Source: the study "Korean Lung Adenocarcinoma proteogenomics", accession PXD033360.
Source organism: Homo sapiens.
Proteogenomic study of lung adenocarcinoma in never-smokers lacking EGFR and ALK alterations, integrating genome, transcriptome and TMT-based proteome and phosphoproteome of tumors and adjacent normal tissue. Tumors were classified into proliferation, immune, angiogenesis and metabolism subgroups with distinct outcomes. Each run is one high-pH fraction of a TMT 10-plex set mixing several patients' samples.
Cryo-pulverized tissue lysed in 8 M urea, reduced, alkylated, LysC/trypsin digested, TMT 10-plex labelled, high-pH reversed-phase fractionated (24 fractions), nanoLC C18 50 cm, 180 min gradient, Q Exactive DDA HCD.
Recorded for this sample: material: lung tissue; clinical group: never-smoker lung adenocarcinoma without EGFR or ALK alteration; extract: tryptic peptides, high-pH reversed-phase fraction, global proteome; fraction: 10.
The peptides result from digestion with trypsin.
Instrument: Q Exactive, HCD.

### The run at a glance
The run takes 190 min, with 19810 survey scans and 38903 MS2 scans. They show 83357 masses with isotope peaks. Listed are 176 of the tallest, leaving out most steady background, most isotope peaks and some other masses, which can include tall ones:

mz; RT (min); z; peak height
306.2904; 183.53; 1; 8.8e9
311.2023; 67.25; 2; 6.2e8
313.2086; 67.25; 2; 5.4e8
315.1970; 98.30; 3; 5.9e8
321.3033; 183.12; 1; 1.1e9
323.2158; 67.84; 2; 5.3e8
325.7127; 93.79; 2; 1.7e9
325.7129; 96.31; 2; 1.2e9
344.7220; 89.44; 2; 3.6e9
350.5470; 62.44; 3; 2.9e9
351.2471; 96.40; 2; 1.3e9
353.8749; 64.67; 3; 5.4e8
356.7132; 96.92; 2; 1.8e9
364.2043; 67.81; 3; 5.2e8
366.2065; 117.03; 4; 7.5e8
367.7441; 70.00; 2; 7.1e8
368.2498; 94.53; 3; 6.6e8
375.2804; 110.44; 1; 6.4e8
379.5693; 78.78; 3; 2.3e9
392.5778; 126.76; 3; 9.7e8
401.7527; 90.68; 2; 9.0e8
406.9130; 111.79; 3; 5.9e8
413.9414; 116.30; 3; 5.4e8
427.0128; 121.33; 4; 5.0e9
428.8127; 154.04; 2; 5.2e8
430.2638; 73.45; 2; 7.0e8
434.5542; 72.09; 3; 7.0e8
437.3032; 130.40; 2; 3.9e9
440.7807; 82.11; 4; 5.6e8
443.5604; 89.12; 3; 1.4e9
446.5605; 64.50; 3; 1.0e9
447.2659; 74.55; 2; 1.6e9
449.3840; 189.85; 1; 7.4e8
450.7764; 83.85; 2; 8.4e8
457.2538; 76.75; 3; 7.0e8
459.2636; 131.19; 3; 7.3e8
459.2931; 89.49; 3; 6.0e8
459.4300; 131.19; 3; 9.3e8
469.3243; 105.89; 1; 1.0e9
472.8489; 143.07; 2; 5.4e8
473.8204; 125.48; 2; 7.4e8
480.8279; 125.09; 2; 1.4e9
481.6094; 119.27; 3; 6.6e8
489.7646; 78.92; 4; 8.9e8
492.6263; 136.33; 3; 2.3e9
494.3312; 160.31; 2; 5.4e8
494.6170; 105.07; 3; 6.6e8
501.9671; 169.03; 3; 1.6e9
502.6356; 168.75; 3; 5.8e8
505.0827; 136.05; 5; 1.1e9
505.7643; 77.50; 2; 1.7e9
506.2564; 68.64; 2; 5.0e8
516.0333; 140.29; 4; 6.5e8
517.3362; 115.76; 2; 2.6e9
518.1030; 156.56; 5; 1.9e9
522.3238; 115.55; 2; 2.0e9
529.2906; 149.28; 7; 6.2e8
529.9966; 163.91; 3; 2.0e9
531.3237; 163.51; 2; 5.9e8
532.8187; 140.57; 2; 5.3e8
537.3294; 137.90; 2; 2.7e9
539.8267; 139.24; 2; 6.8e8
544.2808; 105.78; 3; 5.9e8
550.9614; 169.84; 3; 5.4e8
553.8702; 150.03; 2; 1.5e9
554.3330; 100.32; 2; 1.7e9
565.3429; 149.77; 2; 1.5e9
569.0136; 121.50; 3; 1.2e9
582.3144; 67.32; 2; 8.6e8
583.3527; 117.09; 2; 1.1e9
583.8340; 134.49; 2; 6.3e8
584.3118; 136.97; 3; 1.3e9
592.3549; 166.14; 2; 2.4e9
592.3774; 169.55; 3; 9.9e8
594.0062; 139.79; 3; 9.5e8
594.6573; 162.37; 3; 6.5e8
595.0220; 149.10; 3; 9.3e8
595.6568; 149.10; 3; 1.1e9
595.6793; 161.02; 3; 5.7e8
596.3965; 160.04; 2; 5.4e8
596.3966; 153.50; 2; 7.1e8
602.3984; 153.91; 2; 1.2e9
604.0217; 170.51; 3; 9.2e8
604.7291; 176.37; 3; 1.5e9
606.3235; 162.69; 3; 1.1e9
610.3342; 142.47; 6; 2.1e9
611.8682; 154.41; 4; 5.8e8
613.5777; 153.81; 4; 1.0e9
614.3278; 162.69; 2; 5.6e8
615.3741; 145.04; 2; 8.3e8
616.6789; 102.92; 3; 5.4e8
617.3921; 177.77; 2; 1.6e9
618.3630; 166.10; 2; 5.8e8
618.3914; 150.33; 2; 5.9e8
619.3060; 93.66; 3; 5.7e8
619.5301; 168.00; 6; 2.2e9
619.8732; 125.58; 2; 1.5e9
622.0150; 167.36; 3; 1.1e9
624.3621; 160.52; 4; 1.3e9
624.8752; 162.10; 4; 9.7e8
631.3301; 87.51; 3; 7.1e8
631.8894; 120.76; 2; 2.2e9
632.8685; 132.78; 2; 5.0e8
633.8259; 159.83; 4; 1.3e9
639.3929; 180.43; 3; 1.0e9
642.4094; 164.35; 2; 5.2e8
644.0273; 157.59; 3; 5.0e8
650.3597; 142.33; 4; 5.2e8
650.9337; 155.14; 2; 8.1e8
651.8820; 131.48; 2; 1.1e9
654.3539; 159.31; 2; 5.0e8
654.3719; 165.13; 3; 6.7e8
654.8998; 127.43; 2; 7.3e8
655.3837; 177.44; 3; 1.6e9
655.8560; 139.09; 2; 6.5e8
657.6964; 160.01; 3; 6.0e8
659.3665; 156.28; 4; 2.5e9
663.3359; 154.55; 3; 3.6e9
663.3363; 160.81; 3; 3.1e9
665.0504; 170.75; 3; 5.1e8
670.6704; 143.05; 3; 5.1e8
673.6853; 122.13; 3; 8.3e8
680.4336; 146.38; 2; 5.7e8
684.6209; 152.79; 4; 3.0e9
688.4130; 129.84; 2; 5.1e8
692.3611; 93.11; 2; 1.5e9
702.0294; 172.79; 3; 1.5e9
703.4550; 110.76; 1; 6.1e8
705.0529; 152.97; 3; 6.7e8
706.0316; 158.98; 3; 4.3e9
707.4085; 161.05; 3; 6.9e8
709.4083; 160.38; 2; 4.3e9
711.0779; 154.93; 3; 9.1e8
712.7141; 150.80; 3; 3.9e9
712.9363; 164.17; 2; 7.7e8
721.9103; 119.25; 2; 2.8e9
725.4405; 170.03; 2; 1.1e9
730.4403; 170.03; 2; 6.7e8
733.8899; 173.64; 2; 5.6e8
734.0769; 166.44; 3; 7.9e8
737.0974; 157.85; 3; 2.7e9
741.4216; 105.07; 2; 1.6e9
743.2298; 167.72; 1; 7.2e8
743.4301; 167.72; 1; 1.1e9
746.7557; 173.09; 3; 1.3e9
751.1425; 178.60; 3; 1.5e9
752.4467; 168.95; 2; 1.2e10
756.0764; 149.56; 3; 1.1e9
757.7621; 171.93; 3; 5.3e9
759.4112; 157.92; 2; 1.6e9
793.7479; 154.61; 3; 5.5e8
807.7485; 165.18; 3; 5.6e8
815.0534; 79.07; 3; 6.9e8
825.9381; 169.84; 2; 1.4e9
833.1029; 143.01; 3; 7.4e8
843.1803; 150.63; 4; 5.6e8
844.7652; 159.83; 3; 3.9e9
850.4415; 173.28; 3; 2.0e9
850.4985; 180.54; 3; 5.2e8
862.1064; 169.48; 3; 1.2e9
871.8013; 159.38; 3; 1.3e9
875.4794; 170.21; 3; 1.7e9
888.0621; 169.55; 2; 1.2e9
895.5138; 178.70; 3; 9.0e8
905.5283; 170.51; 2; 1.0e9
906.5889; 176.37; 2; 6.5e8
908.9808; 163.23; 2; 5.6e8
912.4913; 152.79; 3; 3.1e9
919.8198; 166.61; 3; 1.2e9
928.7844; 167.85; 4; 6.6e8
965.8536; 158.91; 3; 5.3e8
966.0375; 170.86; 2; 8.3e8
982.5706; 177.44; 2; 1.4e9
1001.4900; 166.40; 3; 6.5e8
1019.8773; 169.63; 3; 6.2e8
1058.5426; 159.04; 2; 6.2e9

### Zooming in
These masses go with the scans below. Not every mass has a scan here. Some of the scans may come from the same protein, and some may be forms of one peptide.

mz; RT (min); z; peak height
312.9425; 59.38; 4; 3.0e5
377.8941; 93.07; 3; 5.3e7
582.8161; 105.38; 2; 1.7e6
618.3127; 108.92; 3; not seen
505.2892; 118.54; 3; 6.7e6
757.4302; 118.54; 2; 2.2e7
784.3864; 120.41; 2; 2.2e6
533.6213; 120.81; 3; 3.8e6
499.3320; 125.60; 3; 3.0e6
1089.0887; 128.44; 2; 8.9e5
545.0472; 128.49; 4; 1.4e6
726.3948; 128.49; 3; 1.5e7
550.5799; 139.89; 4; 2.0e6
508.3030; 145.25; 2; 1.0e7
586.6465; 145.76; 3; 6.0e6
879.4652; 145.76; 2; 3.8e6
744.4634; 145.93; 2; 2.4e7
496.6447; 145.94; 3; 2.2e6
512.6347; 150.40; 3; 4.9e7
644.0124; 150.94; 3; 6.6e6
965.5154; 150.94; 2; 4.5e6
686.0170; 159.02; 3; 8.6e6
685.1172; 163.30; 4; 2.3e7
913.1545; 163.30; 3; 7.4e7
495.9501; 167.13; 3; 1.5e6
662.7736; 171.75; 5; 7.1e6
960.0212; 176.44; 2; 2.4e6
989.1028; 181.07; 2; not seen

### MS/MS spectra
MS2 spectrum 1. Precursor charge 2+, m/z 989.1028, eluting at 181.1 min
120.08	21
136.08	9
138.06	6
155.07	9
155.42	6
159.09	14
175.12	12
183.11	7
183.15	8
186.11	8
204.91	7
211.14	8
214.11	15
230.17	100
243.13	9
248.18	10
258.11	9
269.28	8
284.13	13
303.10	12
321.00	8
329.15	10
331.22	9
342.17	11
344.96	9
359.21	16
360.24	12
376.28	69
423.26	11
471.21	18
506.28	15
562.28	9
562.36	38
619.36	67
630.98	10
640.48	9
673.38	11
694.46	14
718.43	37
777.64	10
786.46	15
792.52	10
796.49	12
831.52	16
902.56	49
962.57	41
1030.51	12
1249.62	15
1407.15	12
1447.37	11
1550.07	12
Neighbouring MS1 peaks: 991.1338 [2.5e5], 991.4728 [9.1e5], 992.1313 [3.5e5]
Annotation: 376.28 y(1) +K[TMT6plex]; 562.36 y(2) +W; 962.57 y(6); 359.21 b(1) +[TMT6plex]-E; 506.28 b(2) +F; 619.36 b(3) +L; 718.43 b(4) +V; 831.52 b(5) +L; 902.56 b(6) +A; 331.22 a(1); 183.15 internal LP-CO; 211.14 internal LP; 120.08 imm. F; 159.09 imm. W; 230.17 cleaved tag
Peptide: [TMT6plex]-EFLVLALPGFVWK[TMT6plex]
Reliability: confident

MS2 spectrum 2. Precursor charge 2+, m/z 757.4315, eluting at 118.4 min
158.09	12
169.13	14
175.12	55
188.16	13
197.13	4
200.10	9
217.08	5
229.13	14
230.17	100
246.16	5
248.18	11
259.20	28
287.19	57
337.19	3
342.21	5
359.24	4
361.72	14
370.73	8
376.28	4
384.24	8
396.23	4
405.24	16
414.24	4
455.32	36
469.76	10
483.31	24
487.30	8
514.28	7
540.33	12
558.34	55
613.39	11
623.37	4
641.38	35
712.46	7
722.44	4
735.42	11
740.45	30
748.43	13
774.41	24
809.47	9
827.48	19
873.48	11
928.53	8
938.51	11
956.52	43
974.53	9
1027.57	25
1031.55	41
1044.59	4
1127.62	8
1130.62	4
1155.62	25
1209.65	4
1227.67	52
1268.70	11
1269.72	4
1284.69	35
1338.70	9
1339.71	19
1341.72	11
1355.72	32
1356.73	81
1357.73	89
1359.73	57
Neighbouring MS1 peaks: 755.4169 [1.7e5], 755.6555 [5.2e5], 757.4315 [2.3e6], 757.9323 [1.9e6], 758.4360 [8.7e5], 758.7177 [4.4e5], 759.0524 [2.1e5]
Annotation: 175.12 y(1) +R; 246.16 y(2) +A; 359.24 y(3) +L; 487.30 y(4) +Q; 558.34 y(5) +A; 774.41 y(7) +SE; 873.48 y(8) +V; 974.53 y(9) +T; 1031.55 y(10) +G; 1130.62 y(11) +V; 1227.67 y(12) +P; 287.19 b(1) +[TMT6plex]-G; 384.24 b(2) +P; 483.31 b(3) +V; 540.33 b(4) +G; 641.38 b(5) +T; 740.45 b(6) +V; 827.48 b(7) +S; 956.52 b(8) +E; 1027.57 b(9) +A; 1155.62 b(10) +Q; 1268.70 b(11) +L; 158.09 y(1)-NH3; 229.13 y(2)-NH3; 342.21 y(3)-NH3; 1209.65 y(12)-H2O; 623.37 b(5)-H2O; 722.44 b(6)-H2O; 809.47 b(7)-H2O; 938.51 b(8)-H2O; 259.20 a(1); 455.32 a(3); 613.39 a(5); 712.46 a(6); 928.53 a(8); 1127.62 a(10); 748.43 precursor-H2O++; 169.13 internal PV-CO; 197.13 internal PV; 200.10 internal AQ; 217.08 internal SE; 230.17 cleaved tag
Peptide: [TMT6plex]-GPVGTVSEAQLAR
Reliability: confident

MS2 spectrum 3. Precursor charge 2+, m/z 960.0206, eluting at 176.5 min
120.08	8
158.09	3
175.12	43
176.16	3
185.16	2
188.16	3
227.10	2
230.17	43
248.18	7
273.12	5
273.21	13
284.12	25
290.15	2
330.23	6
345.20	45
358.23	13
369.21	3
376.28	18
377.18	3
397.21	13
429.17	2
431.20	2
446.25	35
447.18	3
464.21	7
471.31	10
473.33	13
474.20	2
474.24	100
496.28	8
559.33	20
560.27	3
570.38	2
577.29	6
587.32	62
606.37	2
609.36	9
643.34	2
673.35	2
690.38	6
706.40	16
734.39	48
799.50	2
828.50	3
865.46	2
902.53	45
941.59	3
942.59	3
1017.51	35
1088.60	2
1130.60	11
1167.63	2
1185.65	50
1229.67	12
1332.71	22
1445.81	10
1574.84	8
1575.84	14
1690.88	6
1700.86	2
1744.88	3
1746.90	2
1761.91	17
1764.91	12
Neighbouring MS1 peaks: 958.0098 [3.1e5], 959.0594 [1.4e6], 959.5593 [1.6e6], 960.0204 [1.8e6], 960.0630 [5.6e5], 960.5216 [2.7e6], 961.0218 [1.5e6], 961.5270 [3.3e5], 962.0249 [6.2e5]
Annotation: 175.12 y(1) +R; 290.15 y(2) +D; 377.18 y(3) +S; 464.21 y(4) +S; 577.29 y(5) +L; 690.38 y(6) +L; 902.53 y(8) +LV; 1088.60 y(10) +AD; 1185.65 y(11) +P; 1332.71 y(12) +F; 1445.81 y(13) +I; 1574.84 y(14) +E; 345.20 b(1) +[TMT6plex]-D; 474.24 b(2) +E; 587.32 b(3) +I; 734.39 b(4) +F; 1017.51 b(7) +PAD; 1130.60 b(8) +L; 1229.67 b(9) +V; 158.09 y(1)-NH3; 273.12 y(2)-NH3; 447.18 y(4)-NH3; 560.27 y(5)-NH3; 673.35 y(6)-NH3; 1167.63 y(11)-H2O; 446.25 a(2); 559.33 a(3); 706.40 a(4); 284.12 internal PAD; 397.21 internal PADL; 496.28 internal PADLV; 609.36 internal PADLVL; 120.08 imm. F; 230.17 cleaved tag; 1575.84 y(14) isotope
Peptide: [TMT6plex]-DEIFPADLVLLSSDR
Reliability: confident

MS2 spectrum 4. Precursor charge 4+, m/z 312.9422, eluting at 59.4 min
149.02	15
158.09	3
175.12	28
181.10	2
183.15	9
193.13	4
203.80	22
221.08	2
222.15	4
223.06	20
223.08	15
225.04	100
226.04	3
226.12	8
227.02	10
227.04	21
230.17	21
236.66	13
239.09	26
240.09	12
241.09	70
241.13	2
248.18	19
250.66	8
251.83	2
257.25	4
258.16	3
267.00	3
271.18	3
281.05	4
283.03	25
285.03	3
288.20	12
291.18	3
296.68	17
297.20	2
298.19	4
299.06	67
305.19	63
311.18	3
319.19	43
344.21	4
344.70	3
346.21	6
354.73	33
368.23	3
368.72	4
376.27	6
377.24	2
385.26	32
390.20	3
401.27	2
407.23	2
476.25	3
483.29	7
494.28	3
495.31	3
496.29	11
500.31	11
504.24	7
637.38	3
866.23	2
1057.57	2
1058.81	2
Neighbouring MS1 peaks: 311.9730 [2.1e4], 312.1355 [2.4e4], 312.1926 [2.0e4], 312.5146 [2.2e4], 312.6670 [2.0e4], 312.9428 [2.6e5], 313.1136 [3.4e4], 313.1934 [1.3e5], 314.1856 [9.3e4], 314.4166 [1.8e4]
Annotation: 175.12 y(1) +R; 288.20 y(2) +I; 385.26 y(3) +P; 193.13 y(3)++; 222.15 b(2)++ +[TMT6plex]-GR; 500.31 b(3) +G; 250.66 b(3)++; 637.38 b(4) +H; 319.19 b(4)++; 368.72 b(5)++ +V; 158.09 y(1)-NH3; 271.18 y(2)-NH3; 368.23 y(3)-NH3; 495.31 y(4)-H2O; 496.29 y(4)-NH3; 483.29 b(3)-NH3; 230.17 cleaved tag
Peptide: [TMT6plex]-GRGHVQPIR
Reliability: confident

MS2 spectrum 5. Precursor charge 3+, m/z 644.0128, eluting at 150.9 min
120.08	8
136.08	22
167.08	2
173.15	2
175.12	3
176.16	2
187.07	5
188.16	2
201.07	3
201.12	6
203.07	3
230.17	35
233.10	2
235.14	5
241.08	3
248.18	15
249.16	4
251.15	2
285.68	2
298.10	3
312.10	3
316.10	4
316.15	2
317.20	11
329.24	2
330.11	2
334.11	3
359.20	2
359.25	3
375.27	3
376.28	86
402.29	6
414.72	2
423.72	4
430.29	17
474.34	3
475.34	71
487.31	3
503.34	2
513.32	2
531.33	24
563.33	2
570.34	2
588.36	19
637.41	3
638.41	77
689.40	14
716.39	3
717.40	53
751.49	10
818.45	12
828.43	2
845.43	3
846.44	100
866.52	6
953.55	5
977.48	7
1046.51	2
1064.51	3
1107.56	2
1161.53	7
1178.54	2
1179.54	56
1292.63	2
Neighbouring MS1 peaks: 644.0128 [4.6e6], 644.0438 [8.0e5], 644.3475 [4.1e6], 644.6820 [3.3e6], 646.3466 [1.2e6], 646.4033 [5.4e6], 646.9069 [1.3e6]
Annotation: 376.28 y(1) +K[TMT6plex]; 475.34 y(2) +V; 638.41 y(3) +Y; 751.49 y(4) +I; 866.52 y(5) +D; 953.55 y(6) +S; 317.20 b(1) +[TMT6plex]-S; 430.29 b(2) +I; 531.33 b(3) +T; 588.36 b(4) +G; 717.40 b(5) +E; 846.44 b(6) +E; 977.48 b(7) +M; 1064.51 b(8) +S; 1179.54 b(9) +D; 1292.63 b(10) +I; 359.25 y(1)-NH3; 513.32 b(3)-H2O; 570.34 b(4)-H2O; 828.43 b(6)-H2O; 1046.51 b(8)-H2O; 1161.53 b(9)-H2O; 402.29 a(2); 503.34 a(3); 689.40 a(5); 818.45 a(6); 187.07 internal GE; 203.07 internal SD; 316.10 internal MSD-H2O; 316.15 internal SDI; 334.11 internal MSD; 136.08 imm. Y; 230.17 cleaved tag
Peptide: [TMT6plex]-SITGEEMSDIYVK[TMT6plex]
Reliability: confident

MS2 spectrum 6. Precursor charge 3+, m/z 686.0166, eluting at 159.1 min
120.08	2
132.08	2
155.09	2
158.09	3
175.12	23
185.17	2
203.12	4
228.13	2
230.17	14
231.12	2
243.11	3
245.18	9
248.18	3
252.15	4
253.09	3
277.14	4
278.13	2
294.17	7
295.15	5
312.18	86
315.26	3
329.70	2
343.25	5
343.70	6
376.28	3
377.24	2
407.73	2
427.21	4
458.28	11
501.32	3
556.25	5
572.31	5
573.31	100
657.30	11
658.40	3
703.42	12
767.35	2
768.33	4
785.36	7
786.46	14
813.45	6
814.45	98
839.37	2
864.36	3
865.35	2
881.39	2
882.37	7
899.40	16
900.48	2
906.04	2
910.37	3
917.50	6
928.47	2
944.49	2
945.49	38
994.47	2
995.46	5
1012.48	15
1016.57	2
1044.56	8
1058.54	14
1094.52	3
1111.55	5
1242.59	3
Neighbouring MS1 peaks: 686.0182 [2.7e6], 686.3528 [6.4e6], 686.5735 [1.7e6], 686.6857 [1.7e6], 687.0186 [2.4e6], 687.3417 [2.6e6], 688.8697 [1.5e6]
Annotation: 175.12 y(1) +R; 312.18 y(2) +H; 427.21 y(3) +D; 556.25 y(4) +E; 657.30 y(5) +T; 785.36 y(6) +Q; 899.40 y(7) +N; 1012.48 y(8) +L; 1111.55 y(9) +V; 1242.59 y(10) +M; 343.25 b(1) +[TMT6plex]-I; 458.28 b(2) +D; 573.31 b(3) +D; 814.45 b(5) +LQ; 945.49 b(6) +M; 1044.56 b(7) +V; 158.09 y(1)-NH3; 294.17 y(2)-H2O; 295.15 y(2)-NH3; 767.35 y(6)-H2O; 768.33 y(6)-NH3; 881.39 y(7)-H2O; 882.37 y(7)-NH3; 994.47 y(8)-H2O; 995.46 y(8)-NH3; 1094.52 y(9)-NH3; 928.47 b(6)-NH3; 315.26 a(1); 786.46 a(5); 917.50 a(6); 1016.57 a(7); 203.12 internal MV-CO; 228.13 internal LN; 231.12 internal MV; 243.11 internal NQ; 253.09 internal DH; 230.17 cleaved tag
Peptide: [TMT6plex]-IDDLQMVLNQTEDHR
Reliability: confident

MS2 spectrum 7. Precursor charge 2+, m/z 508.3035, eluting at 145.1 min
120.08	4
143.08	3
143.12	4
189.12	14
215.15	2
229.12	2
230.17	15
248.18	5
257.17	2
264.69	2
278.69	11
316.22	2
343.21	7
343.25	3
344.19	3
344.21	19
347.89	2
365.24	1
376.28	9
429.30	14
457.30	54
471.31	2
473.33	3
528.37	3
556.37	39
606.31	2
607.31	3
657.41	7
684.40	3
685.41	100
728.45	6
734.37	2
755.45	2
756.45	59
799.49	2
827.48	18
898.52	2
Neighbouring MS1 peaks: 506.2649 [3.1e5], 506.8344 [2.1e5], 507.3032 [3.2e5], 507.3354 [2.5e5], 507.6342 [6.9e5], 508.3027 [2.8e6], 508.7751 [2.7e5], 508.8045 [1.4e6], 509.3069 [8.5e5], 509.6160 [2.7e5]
Annotation: 189.12 y(2) +AV; 344.21 b(1) +[TMT6plex]-N; 457.30 b(2) +I; 556.37 b(3) +V; 685.41 b(4) +E; 756.45 b(5) +A; 827.48 b(6) +A; 898.52 b(7) +A; 316.22 a(1); 429.30 a(2); 528.37 a(3); 657.41 a(4); 728.45 a(5); 799.49 a(6); 143.08 internal AA; 229.12 internal VE; 230.17 cleaved tag
Peptide: [TMT6plex]-NIVEAAAV
Reliability: confident

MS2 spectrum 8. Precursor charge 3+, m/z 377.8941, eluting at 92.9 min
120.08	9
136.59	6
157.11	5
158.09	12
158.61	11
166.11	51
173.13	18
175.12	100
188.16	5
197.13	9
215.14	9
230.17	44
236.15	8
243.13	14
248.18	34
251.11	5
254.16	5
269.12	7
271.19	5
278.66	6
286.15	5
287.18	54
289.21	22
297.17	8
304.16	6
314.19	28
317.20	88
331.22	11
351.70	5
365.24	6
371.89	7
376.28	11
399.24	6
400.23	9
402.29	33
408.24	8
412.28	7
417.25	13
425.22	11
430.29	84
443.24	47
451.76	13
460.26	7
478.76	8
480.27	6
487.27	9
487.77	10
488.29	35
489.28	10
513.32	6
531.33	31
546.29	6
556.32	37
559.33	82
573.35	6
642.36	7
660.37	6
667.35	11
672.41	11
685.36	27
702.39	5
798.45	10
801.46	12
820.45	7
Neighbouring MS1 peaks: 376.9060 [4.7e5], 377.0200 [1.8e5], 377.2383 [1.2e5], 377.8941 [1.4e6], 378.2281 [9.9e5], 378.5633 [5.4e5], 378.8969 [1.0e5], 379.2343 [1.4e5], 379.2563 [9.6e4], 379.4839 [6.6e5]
Annotation: 175.12 y(1) +R; 331.22 y(2) +R; 166.11 y(2)++; 460.26 y(3) +E; 573.35 y(4) +L; 287.18 y(4)++; 702.39 y(5) +E; 351.70 y(5)++; 408.24 y(6)++ +L; 317.20 b(1) +[TMT6plex]-S; 430.29 b(2) +L; 559.33 b(3) +E; 672.41 b(4) +L; 801.46 b(5) +E; 157.11 y(1)-H2O; 158.09 y(1)-NH3; 314.19 y(2)-NH3; 443.24 y(3)-NH3; 556.32 y(4)-NH3; 278.66 y(4)-NH3++; 685.36 y(5)-NH3; 798.45 y(6)-NH3; 399.24 y(6)-H2O++; 412.28 b(2)-H2O; 289.21 a(1); 402.29 a(2); 531.33 a(3); 371.89 precursor-H2O+++; 215.14 internal LE-CO; 243.13 internal LE; 286.15 internal ER; 230.17 cleaved tag
Peptide: [TMT6plex]-SLELERR
Reliability: possible
Other possibilities: [TMT6plex]-SLLEERR (unlikely)
Two adjacent residues could be the other way round.

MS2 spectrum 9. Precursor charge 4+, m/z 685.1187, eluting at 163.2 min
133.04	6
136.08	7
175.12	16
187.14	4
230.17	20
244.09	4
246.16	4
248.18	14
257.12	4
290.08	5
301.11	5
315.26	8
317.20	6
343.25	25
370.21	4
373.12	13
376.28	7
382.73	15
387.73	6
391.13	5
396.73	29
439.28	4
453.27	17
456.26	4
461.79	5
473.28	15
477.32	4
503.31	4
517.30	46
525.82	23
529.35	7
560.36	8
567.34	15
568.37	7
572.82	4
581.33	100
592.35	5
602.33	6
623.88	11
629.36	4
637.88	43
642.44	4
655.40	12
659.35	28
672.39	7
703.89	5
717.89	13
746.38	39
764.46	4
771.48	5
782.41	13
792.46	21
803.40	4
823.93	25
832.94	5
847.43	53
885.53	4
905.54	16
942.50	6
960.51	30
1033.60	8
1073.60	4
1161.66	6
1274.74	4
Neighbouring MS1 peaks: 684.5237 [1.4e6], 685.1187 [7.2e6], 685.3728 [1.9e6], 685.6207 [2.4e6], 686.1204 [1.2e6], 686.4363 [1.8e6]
Annotation: 175.12 y(1) +R; 246.16 y(2) +A; 473.28 y(4) +NL; 602.33 y(5) +E; 659.35 y(6) +G; 746.38 y(7) +S; 847.43 y(8) +T; 960.51 y(9) +L; 1073.60 y(10) +I; 343.25 b(1) +[TMT6plex]-I; 568.37 b(3) +PQ; 655.40 b(4) +S; 792.46 b(5) +H; 396.73 b(5)++; 905.54 b(6) +I; 453.27 b(6)++; 1033.60 b(7) +Q; 517.30 b(7)++; 1161.66 b(8) +Q; 581.33 b(8)++; 1274.74 b(9) +I; 637.88 b(9)++; 717.89 b(10)++ +C[Carbamidomethyl]; 782.41 b(11)++ +E; 832.94 b(12)++ +T; 456.26 y(4)-NH3; 942.50 y(9)-H2O; 387.73 b(5)-H2O++; 572.82 b(8)-NH3++; 629.36 b(9)-NH3++; 823.93 b(12)-H2O++; 315.26 a(1); 764.46 a(5); 244.09 internal EN; 257.12 internal QQ; 290.08 internal C[Carbamidomethyl]E; 301.11 internal GEN; 370.21 internal IQQ; 373.12 internal C[Carbamidomethyl]ET-H2O; 391.13 internal C[Carbamidomethyl]ET; 133.04 imm. C(cam); 230.17 cleaved tag
Peptide: [TMT6plex]-IPQSHIQQIC[Carbamidomethyl]ETILTSGENLAR
Reliability: confident

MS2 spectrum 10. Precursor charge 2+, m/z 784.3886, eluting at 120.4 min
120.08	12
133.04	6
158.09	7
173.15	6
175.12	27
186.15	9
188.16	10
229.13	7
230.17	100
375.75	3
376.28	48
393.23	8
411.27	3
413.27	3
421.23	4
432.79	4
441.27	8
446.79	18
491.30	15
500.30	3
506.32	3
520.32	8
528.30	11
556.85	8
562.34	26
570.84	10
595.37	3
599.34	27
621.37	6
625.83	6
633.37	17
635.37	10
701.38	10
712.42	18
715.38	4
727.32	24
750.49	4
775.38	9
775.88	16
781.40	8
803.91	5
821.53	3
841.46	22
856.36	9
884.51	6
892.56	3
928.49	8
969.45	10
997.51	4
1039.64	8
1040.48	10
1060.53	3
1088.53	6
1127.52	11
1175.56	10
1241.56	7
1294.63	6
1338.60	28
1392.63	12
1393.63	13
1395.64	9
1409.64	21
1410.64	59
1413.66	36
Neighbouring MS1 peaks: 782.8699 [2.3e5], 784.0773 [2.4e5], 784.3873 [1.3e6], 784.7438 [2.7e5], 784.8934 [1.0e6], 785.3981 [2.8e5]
Annotation: 175.12 y(1) +R; 393.23 y(3) +FA; 727.32 y(6) +SC[Carbamidomethyl]S; 856.36 y(7) +E; 969.45 y(8) +L; 1040.48 y(9) +A; 1127.52 y(10) +S; 1241.56 y(11) +N; 441.27 b(2) +[TMT6plex]-PN; 528.30 b(3) +S; 599.34 b(4) +A; 712.42 b(5) +L; 841.46 b(6) +E; 928.49 b(7) +S; 1088.53 b(8) +C[Carbamidomethyl]; 1175.56 b(9) +S; 158.09 y(1)-NH3; 229.13 y(2)-NH3; 413.27 a(2); 500.30 a(3); 1060.53 a(8); 775.38 precursor-H2O++; 775.88 precursor-NH3++; 120.08 imm. F; 133.04 imm. C(cam); 230.17 cleaved tag
Peptide: [TMT6plex]-PNSALESC[Carbamidomethyl]SFAR
Reliability: confident

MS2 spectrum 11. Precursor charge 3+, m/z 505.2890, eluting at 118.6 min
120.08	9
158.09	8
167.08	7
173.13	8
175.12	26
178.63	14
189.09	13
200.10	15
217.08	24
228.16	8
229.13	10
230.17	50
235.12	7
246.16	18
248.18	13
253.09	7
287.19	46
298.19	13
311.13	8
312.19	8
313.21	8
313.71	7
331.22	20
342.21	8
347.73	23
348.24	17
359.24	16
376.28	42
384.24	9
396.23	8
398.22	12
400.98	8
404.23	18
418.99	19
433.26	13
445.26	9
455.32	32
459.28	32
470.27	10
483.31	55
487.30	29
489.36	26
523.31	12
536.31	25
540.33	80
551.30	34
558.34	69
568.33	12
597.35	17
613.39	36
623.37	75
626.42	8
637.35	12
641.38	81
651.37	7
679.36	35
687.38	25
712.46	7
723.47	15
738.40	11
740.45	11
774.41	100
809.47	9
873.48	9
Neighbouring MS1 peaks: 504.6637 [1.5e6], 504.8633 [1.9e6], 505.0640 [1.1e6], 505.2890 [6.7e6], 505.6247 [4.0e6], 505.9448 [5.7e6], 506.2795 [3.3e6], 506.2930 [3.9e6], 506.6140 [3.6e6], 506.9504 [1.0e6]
The same neutral mass as scan 2, in a different charge state and at about the same time. Shared peaks include that scan's b(6), y(1), y(2), y(3), y(4), y(5), y(7) and y(8).
Annotation: 175.12 y(1) +R; 246.16 y(2) +A; 359.24 y(3) +L; 487.30 y(4) +Q; 558.34 y(5) +A; 687.38 y(6) +E; 774.41 y(7) +S; 873.48 y(8) +V; 287.19 b(1) +[TMT6plex]-G; 384.24 b(2) +P; 483.31 b(3) +V; 540.33 b(4) +G; 641.38 b(5) +T; 740.45 b(6) +V; 158.09 y(1)-NH3; 229.13 y(2)-NH3; 342.21 y(3)-NH3; 470.27 y(4)-NH3; 623.37 b(5)-H2O; 809.47 b(7)-H2O; 455.32 a(3); 613.39 a(5); 712.46 a(6); 189.09 internal SE-CO; 200.10 internal AQ; 217.08 internal SE; 230.17 cleaved tag
Peptide: [TMT6plex]-GPVGTVSEAQLAR
Reliability: confident

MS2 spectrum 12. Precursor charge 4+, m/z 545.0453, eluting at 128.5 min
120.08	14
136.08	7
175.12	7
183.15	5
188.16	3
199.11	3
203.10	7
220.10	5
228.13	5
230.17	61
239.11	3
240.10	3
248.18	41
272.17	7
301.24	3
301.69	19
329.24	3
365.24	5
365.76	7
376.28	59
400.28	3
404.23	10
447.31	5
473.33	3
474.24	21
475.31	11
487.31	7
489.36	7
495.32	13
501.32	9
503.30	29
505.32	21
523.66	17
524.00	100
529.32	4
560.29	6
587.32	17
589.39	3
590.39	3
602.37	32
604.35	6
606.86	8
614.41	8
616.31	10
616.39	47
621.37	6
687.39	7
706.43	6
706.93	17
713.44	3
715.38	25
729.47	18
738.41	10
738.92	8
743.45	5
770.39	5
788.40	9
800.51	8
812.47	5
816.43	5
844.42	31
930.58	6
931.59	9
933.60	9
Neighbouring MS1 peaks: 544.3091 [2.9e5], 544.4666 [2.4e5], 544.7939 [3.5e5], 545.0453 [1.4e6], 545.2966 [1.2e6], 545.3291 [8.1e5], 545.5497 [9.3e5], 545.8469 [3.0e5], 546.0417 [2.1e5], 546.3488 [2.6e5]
Annotation: 376.28 y(1) +K[TMT6plex]; 505.32 y(2) +E; 602.37 y(3) +P; 301.69 y(3)++; 404.23 b(2) +[TMT6plex]-SS; 503.30 b(3) +V; 616.39 b(4) +L; 729.47 b(5) +I; 800.51 b(6) +A; 487.31 y(2)-H2O; 475.31 a(3); 230.17 cleaved tag
Peptide: [TMT6plex]-SSVLIAQQTDTSDPEK[TMT6plex]
Reliability: confident

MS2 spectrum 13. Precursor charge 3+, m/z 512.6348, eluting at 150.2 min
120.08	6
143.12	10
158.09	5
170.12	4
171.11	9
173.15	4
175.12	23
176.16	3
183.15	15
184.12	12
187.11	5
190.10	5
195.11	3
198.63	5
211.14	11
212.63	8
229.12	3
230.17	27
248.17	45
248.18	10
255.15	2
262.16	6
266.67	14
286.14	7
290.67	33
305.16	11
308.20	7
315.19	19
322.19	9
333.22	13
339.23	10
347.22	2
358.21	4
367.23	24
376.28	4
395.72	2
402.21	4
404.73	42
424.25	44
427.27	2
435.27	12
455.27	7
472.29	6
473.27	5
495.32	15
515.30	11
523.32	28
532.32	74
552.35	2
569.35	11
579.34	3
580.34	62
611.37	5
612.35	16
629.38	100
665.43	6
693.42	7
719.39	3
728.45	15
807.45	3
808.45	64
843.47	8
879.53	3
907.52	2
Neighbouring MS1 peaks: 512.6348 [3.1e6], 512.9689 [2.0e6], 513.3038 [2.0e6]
Annotation: 175.12 y(1) +R; 322.19 y(2) +F; 435.27 y(3) +I; 532.32 y(4) +P; 266.67 y(4)++; 629.38 y(5) +P; 315.19 y(5)++; 728.45 y(6) +V; 843.47 y(7) +D; 367.23 b(1) +[TMT6plex]-H; 184.12 b(1)++; 424.25 b(2) +G; 212.63 b(2)++; 523.32 b(3) +V; 262.16 b(3)++; 580.34 b(4) +G; 290.67 b(4)++; 693.42 b(5) +L; 347.22 b(5)++; 808.45 b(6) +D; 404.73 b(6)++; 907.52 b(7) +V; 158.09 y(1)-NH3; 305.16 y(2)-NH3; 515.30 y(4)-NH3; 612.35 y(5)-NH3; 395.72 b(6)-H2O++; 339.23 a(1); 495.32 a(3); 552.35 a(4); 665.43 a(5); 879.53 a(7); 143.12 internal GL-CO; 171.11 internal GL; 183.15 internal PI-CO; 195.11 internal PP; 211.14 internal PI; 229.12 internal LD; 286.14 internal GLD; 308.20 internal PPI; 358.21 internal PIF; 455.27 internal PPIF; 120.08 imm. F; 230.17 cleaved tag
Peptide: [TMT6plex]-HGVGLDVPPIFR
Reliability: confident

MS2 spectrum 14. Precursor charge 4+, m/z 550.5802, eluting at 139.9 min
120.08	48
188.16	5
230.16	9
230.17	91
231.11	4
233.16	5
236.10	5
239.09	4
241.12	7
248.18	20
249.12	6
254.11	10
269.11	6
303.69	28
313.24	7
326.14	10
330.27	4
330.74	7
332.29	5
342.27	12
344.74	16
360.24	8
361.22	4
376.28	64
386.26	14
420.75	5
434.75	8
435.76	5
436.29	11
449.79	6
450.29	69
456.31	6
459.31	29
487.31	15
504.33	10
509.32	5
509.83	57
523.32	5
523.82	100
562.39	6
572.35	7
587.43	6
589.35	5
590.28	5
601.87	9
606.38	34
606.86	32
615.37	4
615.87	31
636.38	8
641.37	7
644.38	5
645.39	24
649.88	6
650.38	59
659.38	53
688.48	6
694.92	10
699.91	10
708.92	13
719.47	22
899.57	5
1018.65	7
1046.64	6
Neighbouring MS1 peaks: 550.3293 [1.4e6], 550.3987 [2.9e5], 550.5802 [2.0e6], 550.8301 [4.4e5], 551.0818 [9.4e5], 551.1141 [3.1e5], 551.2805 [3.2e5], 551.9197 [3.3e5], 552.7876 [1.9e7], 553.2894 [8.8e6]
Annotation: 376.28 y(1) +K[TMT6plex]; 587.43 b(1) +[TMT6plex]-K[TMT6plex]; 688.48 b(2) +T; 344.74 b(2)++; 899.57 b(4) +PN; 450.29 b(4)++; 1046.64 b(5) +F; 523.82 b(5)++; 572.35 b(6)++ +P; 615.87 b(7)++ +S; 659.38 b(8)++ +S; 708.92 b(9)++ +V; 459.31 y(2)-CH4SO; 606.38 y(3)-CH4SO; 719.47 y(4)-CH4SO; 606.86 b(7)-H2O++; 650.38 b(8)-H2O++; 699.91 b(9)-H2O++; 1018.65 a(5); 120.08 imm. F; 230.17 cleaved tag
Peptide: [TMT6plex]-K[TMT6plex]TPNFPSSVLFM[Oxidation]K[TMT6plex]
Reliability: probable

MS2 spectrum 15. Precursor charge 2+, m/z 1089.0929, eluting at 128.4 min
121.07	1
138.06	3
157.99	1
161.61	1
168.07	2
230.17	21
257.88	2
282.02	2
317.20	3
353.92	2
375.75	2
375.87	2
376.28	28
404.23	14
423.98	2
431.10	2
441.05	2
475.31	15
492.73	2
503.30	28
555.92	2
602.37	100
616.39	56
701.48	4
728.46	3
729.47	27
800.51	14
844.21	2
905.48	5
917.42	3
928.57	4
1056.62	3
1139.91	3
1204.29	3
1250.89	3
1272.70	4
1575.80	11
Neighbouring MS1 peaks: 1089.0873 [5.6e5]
Same neutral mass as scan 12, in a different charge state and at about the same time. Recurring here: that scan's b(2), b(3), b(4), b(5), b(6), y(1) and y(3).
Annotation: 376.28 y(1) +K[TMT6plex]; 602.37 y(3) +PE; 905.48 y(6) +TSD; 317.20 b(1) +[TMT6plex]-S; 404.23 b(2) +S; 503.30 b(3) +V; 616.39 b(4) +L; 729.47 b(5) +I; 800.51 b(6) +A; 928.57 b(7) +Q; 1056.62 b(8) +Q; 1272.70 b(10) +TD; 1575.80 b(13) +TSD; 475.31 a(3); 701.48 a(5); 230.17 cleaved tag
Peptide: [TMT6plex]-SSVLIAQQTDTSDPEK[TMT6plex]
Reliability: confident

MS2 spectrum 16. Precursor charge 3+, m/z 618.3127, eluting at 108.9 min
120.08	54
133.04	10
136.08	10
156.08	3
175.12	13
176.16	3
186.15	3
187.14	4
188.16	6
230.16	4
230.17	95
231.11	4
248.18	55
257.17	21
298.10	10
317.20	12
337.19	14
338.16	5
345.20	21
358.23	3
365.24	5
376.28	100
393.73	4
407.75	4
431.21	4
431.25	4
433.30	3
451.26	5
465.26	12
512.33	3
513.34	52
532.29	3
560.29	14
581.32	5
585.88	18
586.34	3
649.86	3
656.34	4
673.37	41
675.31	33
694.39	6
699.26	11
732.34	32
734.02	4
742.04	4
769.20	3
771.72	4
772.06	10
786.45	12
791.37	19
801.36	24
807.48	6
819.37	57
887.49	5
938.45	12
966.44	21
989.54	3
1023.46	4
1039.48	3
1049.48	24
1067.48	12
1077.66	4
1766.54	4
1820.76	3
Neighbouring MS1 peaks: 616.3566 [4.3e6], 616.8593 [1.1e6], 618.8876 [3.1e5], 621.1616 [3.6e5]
Annotation: 376.28 y(1) +K[TMT6plex]; 513.34 y(2) +H; 257.17 y(2)++; 673.37 y(3) +C[Carbamidomethyl]; 337.19 y(3)++; 786.45 y(4) +I; 393.73 y(4)++; 317.20 b(1) +[TMT6plex]-S; 431.25 b(2) +N; 560.29 b(3) +E; 675.31 b(4) +D; 732.34 b(5) +G; 819.37 b(6) +S; 966.44 b(7) +F; 1067.48 b(8) +T; 656.34 y(3)-NH3; 801.36 b(6)-H2O; 1049.48 b(8)-H2O; 532.29 a(3); 791.37 a(6); 938.45 a(7); 298.10 internal C[Carbamidomethyl]H; 120.08 imm. F; 133.04 imm. C(cam); 230.17 cleaved tag
Peptide: [TMT6plex]-SNEDGSFTIC[Carbamidomethyl]HK[TMT6plex]
Reliability: confident

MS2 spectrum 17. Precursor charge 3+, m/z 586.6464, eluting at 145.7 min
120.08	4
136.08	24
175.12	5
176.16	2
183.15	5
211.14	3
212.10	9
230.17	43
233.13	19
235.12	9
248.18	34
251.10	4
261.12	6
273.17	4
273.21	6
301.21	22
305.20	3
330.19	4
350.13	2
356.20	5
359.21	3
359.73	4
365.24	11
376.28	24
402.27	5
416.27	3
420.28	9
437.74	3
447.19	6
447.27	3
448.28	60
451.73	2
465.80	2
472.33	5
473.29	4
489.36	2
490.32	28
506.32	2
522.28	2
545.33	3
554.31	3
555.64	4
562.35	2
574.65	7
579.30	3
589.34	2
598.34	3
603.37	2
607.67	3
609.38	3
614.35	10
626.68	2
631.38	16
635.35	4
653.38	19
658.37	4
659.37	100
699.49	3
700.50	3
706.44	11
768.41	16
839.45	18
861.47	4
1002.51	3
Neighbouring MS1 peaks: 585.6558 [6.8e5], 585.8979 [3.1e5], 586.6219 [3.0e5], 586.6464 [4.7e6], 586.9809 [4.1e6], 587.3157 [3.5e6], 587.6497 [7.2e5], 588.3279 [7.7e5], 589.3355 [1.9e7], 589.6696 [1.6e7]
Annotation: 376.28 y(1) +K[TMT6plex]; 490.32 y(2) +N; 653.38 y(3) +Y; 768.41 y(4) +D; 839.45 y(5) +A; 1002.51 y(6) +Y; 301.21 b(1) +[TMT6plex]-A; 448.28 b(2) +F; 545.33 b(3) +P; 659.37 b(4) +N; 473.29 y(2)-NH3; 273.21 a(1); 420.28 a(2); 631.38 a(4); 212.10 internal PN; 233.13 internal PY-CO; 261.12 internal PY; 350.13 internal YAD; 447.19 internal PYAD; 120.08 imm. F; 136.08 imm. Y; 230.17 cleaved tag
Peptide: [TMT6plex]-AFPNPYADYNK[TMT6plex]
Reliability: confident

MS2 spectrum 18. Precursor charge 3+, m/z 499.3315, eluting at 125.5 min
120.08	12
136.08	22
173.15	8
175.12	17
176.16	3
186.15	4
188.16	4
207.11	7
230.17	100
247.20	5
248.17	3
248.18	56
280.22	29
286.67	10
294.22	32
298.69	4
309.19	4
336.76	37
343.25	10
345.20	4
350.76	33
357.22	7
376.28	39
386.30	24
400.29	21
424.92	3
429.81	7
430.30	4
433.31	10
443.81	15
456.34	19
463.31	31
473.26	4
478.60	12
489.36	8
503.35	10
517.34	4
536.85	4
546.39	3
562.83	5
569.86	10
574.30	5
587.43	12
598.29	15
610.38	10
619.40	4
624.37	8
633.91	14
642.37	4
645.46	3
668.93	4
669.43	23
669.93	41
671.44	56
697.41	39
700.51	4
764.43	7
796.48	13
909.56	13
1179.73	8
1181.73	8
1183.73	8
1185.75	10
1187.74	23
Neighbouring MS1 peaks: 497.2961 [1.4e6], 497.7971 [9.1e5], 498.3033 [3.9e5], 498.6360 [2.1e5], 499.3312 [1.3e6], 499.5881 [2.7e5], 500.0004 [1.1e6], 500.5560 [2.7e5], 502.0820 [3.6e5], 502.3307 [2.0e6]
Annotation: 376.28 y(1) +K[TMT6plex]; 463.31 y(2) +S; 610.38 y(3) +F; 697.41 y(4) +S; 796.48 y(5) +V; 909.56 y(6) +L; 587.43 b(1) +[TMT6plex]-K[TMT6plex]; 294.22 b(1)++; 700.51 b(2) +L; 350.76 b(2)++; 400.29 b(3)++ +V; 443.81 b(4)++ +S; 517.34 b(5)++ +F; 120.08 imm. F; 230.17 cleaved tag
Peptide: [TMT6plex]-K[TMT6plex]LVSFSK[TMT6plex]
Reliability: confident

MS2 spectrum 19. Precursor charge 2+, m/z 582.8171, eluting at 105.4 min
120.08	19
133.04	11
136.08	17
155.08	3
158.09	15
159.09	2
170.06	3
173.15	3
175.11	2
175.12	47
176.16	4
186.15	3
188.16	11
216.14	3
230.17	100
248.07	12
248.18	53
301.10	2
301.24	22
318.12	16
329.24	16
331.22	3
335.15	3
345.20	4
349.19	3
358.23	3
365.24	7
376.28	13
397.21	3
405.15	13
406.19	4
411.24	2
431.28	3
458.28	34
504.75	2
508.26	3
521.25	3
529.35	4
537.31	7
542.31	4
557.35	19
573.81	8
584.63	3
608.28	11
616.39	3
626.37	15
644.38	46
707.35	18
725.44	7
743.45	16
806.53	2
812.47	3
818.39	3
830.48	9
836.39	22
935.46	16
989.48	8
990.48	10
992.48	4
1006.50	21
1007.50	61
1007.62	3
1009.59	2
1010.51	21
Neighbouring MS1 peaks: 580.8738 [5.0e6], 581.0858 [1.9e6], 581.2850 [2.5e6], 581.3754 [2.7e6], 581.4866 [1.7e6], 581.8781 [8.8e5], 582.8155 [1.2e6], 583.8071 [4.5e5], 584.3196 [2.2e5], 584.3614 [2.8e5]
Annotation: 175.12 y(1) +R; 335.15 y(2) +C[Carbamidomethyl]; 521.25 y(4) +VS; 608.28 y(5) +S; 707.35 y(6) +V; 836.39 y(7) +E; 329.24 b(1) +[TMT6plex]-V; 458.28 b(2) +E; 557.35 b(3) +V; 644.38 b(4) +S; 743.45 b(5) +V; 830.48 b(6) +S; 158.09 y(1)-NH3; 318.12 y(2)-NH3; 405.15 y(3)-NH3; 626.37 b(4)-H2O; 725.44 b(5)-H2O; 812.47 b(6)-H2O; 301.24 a(1); 529.35 a(3); 616.39 a(4); 573.81 precursor-H2O++; 248.07 internal SC[Carbamidomethyl]; 133.04 imm. C(cam); 230.17 cleaved tag
Peptide: [TMT6plex]-VEVSVSC[Carbamidomethyl]R
Reliability: confident

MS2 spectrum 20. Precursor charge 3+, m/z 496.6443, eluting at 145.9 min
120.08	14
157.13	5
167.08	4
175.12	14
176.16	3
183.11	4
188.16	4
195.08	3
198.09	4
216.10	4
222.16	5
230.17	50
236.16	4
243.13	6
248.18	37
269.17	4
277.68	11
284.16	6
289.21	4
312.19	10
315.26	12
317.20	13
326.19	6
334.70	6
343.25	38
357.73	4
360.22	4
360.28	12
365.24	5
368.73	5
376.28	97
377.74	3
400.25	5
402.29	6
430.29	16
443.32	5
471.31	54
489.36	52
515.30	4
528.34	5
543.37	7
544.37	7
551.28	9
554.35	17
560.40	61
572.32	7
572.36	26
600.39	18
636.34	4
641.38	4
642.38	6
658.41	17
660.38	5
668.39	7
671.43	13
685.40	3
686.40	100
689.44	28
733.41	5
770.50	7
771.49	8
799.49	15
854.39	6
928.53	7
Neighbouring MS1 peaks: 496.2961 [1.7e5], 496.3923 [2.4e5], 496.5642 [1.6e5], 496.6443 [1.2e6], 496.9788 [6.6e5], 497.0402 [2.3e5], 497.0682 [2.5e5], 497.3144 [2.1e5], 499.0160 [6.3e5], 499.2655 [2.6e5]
Annotation: 376.28 y(1) +K[TMT6plex]; 489.36 y(2) +L; 560.40 y(3) +A; 689.44 y(4) +E; 343.25 b(1) +[TMT6plex]-L; 471.31 b(2) +Q; 572.36 b(3) +T; 686.40 b(4) +N; 799.49 b(5) +I; 928.53 b(6) +E; 543.37 y(3)-NH3; 671.43 y(4)-H2O; 554.35 b(3)-H2O; 668.39 b(4)-H2O; 315.26 a(1); 443.32 a(2); 544.37 a(3); 658.41 a(4); 771.49 a(5); 198.09 internal TN-H2O; 216.10 internal TN; 243.13 internal IE; 230.17 cleaved tag
Peptide: [TMT6plex]-LQTNIEALK[TMT6plex]
Reliability: confident

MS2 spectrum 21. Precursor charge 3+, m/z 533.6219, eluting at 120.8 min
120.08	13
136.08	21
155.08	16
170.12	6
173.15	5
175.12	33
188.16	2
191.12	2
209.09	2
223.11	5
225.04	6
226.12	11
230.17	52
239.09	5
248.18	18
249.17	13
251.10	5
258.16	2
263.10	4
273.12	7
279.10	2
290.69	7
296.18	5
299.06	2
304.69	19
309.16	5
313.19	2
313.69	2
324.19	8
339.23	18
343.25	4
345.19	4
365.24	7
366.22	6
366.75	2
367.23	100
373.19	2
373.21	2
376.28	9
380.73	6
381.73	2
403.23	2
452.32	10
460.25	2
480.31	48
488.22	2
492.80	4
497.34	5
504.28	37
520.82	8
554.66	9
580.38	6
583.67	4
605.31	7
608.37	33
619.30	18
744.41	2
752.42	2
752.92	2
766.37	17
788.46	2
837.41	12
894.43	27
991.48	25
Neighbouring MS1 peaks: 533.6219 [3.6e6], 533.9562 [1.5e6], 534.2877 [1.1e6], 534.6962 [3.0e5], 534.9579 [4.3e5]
Annotation: 175.12 y(1) +R; 403.23 y(3) +LD; 504.28 y(4) +T; 619.30 y(5) +D; 766.37 y(6) +F; 837.41 y(7) +A; 894.43 y(8) +G; 991.48 y(9) +P; 367.23 b(1) +[TMT6plex]-H; 480.31 b(2) +I; 608.37 b(3) +Q; 304.69 b(3)++; 381.73 b(5)++ +PG; 273.12 y(2)-NH3; 296.18 b(3)-NH3++; 373.21 b(5)-NH3++; 339.23 a(1); 452.32 a(2); 580.38 a(3); 155.08 internal PG; 226.12 internal QP; 263.10 internal FD; 373.19 internal PGAF; 488.22 internal PGAFD; 120.08 imm. F; 230.17 cleaved tag
Peptide: [TMT6plex]-HIQPGAFDTLDR
Reliability: confident

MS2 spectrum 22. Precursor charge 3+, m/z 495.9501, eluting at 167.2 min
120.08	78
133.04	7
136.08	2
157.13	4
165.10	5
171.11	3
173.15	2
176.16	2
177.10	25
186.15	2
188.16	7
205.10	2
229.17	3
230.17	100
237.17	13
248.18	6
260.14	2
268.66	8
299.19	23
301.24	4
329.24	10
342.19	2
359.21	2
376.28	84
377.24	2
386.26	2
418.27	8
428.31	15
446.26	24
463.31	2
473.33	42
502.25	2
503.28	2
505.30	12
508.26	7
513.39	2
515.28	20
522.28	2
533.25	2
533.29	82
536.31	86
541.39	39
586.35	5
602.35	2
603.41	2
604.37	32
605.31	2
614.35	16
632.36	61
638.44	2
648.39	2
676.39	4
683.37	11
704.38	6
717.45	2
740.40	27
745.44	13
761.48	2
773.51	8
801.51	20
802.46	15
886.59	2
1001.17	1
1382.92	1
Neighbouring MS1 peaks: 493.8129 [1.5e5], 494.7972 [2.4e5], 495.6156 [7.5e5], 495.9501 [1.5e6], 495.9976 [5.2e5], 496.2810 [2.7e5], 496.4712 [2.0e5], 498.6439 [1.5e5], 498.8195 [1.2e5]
Annotation: -
Peptide: no peptide assigned

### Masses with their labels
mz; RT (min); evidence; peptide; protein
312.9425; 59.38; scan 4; [TMT6plex]-GRGHVQPIR; RPS26P11 (or a close relative)
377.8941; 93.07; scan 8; [TMT6plex]-SLELERR (uncertain); -
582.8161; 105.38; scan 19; [TMT6plex]-VEVSVSC[Carbamidomethyl]R; CPNE8
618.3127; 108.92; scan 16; [TMT6plex]-SNEDGSFTIC[Carbamidomethyl]HK[TMT6plex]; CPNE8
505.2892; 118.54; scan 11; [TMT6plex]-GPVGTVSEAQLAR; MYOF
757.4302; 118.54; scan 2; [TMT6plex]-GPVGTVSEAQLAR; MYOF
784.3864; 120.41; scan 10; [TMT6plex]-PNSALESC[Carbamidomethyl]SFAR; RANGAP1
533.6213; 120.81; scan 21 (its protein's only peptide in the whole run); [TMT6plex]-HIQPGAFDTLDR; VASN (rests on one peptide)
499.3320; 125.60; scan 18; [TMT6plex]-K[TMT6plex]LVSFSK[TMT6plex]; SLFN5 (or a close relative)
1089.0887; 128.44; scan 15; [TMT6plex]-SSVLIAQQTDTSDPEK[TMT6plex]; RANGAP1
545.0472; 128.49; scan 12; [TMT6plex]-SSVLIAQQTDTSDPEK[TMT6plex]; RANGAP1
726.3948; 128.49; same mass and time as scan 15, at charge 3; [TMT6plex]-SSVLIAQQTDTSDPEK[TMT6plex]; RANGAP1
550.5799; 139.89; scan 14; [TMT6plex]-K[TMT6plex]TPNFPSSVLFM[Oxidation]K[TMT6plex]; MYOF
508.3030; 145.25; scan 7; [TMT6plex]-NIVEAAAV; RPS26P11 (or a close relative)
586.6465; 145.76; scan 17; [TMT6plex]-AFPNPYADYNK[TMT6plex]; LANCL1
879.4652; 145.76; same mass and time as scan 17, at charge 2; [TMT6plex]-AFPNPYADYNK[TMT6plex]; LANCL1
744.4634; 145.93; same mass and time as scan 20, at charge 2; [TMT6plex]-LQTNIEALK[TMT6plex]; MYOF
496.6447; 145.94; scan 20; [TMT6plex]-LQTNIEALK[TMT6plex]; MYOF
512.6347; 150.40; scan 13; [TMT6plex]-HGVGLDVPPIFR; SLFN5
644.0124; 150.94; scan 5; [TMT6plex]-SITGEEMSDIYVK[TMT6plex]; MYOF
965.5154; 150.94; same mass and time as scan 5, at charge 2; [TMT6plex]-SITGEEMSDIYVK[TMT6plex]; MYOF
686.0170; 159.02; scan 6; [TMT6plex]-IDDLQMVLNQTEDHR; ATP6V0A1
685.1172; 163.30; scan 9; [TMT6plex]-IPQSHIQQIC[Carbamidomethyl]ETILTSGENLAR; LANCL1
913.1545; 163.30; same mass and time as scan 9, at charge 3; [TMT6plex]-IPQSHIQQIC[Carbamidomethyl]ETILTSGENLAR; LANCL1
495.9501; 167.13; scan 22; unassigned; -
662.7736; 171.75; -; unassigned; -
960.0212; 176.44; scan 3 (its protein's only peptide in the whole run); [TMT6plex]-DEIFPADLVLLSSDR; ATP11B (rests on one peptide)
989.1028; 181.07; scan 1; [TMT6plex]-EFLVLALPGFVWK[TMT6plex]; HECTD3

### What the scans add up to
- Scans 2, 5, 11, 14 and 20: 4 peptides of Myoferlin (MYOF, Q9NZM1). These scans cover residues 168-180, 667-675, 1348-1360 and 1806-1818 of its 2061 residues.
- Scans 4 and 7: 2 peptides of Putative ribosomal protein eS26-like (RPS26P11, Q5JNZ5). These scans cover residues 14-22 and 43-50 of its 115 residues. Each could also come from a close relative.
- Scans 9 and 17: 2 peptides of Glutathione S-transferase LANCL1 (LANCL1, O43813). These scans cover residues 5-15 and 174-195 of its 399 residues.
- Scans 10, 12 and 15: 2 peptides of Ran GTPase-activating protein 1 (RANGAP1, P46060). These scans cover residues 453-468 and 566-577 of its 587 residues.
- Scans 13 and 18: 2 peptides of Schlafen family member 5 (SLFN5, Q08AF3). These scans cover residues 72-83 and 617-623 of its 891 residues. 1 of the peptides could also come from a close relative.
- Scans 16 and 19: 2 peptides of Copine-8 (CPNE8, Q86YQ8). These scans cover residues 26-33 and 187-198 of its 564 residues.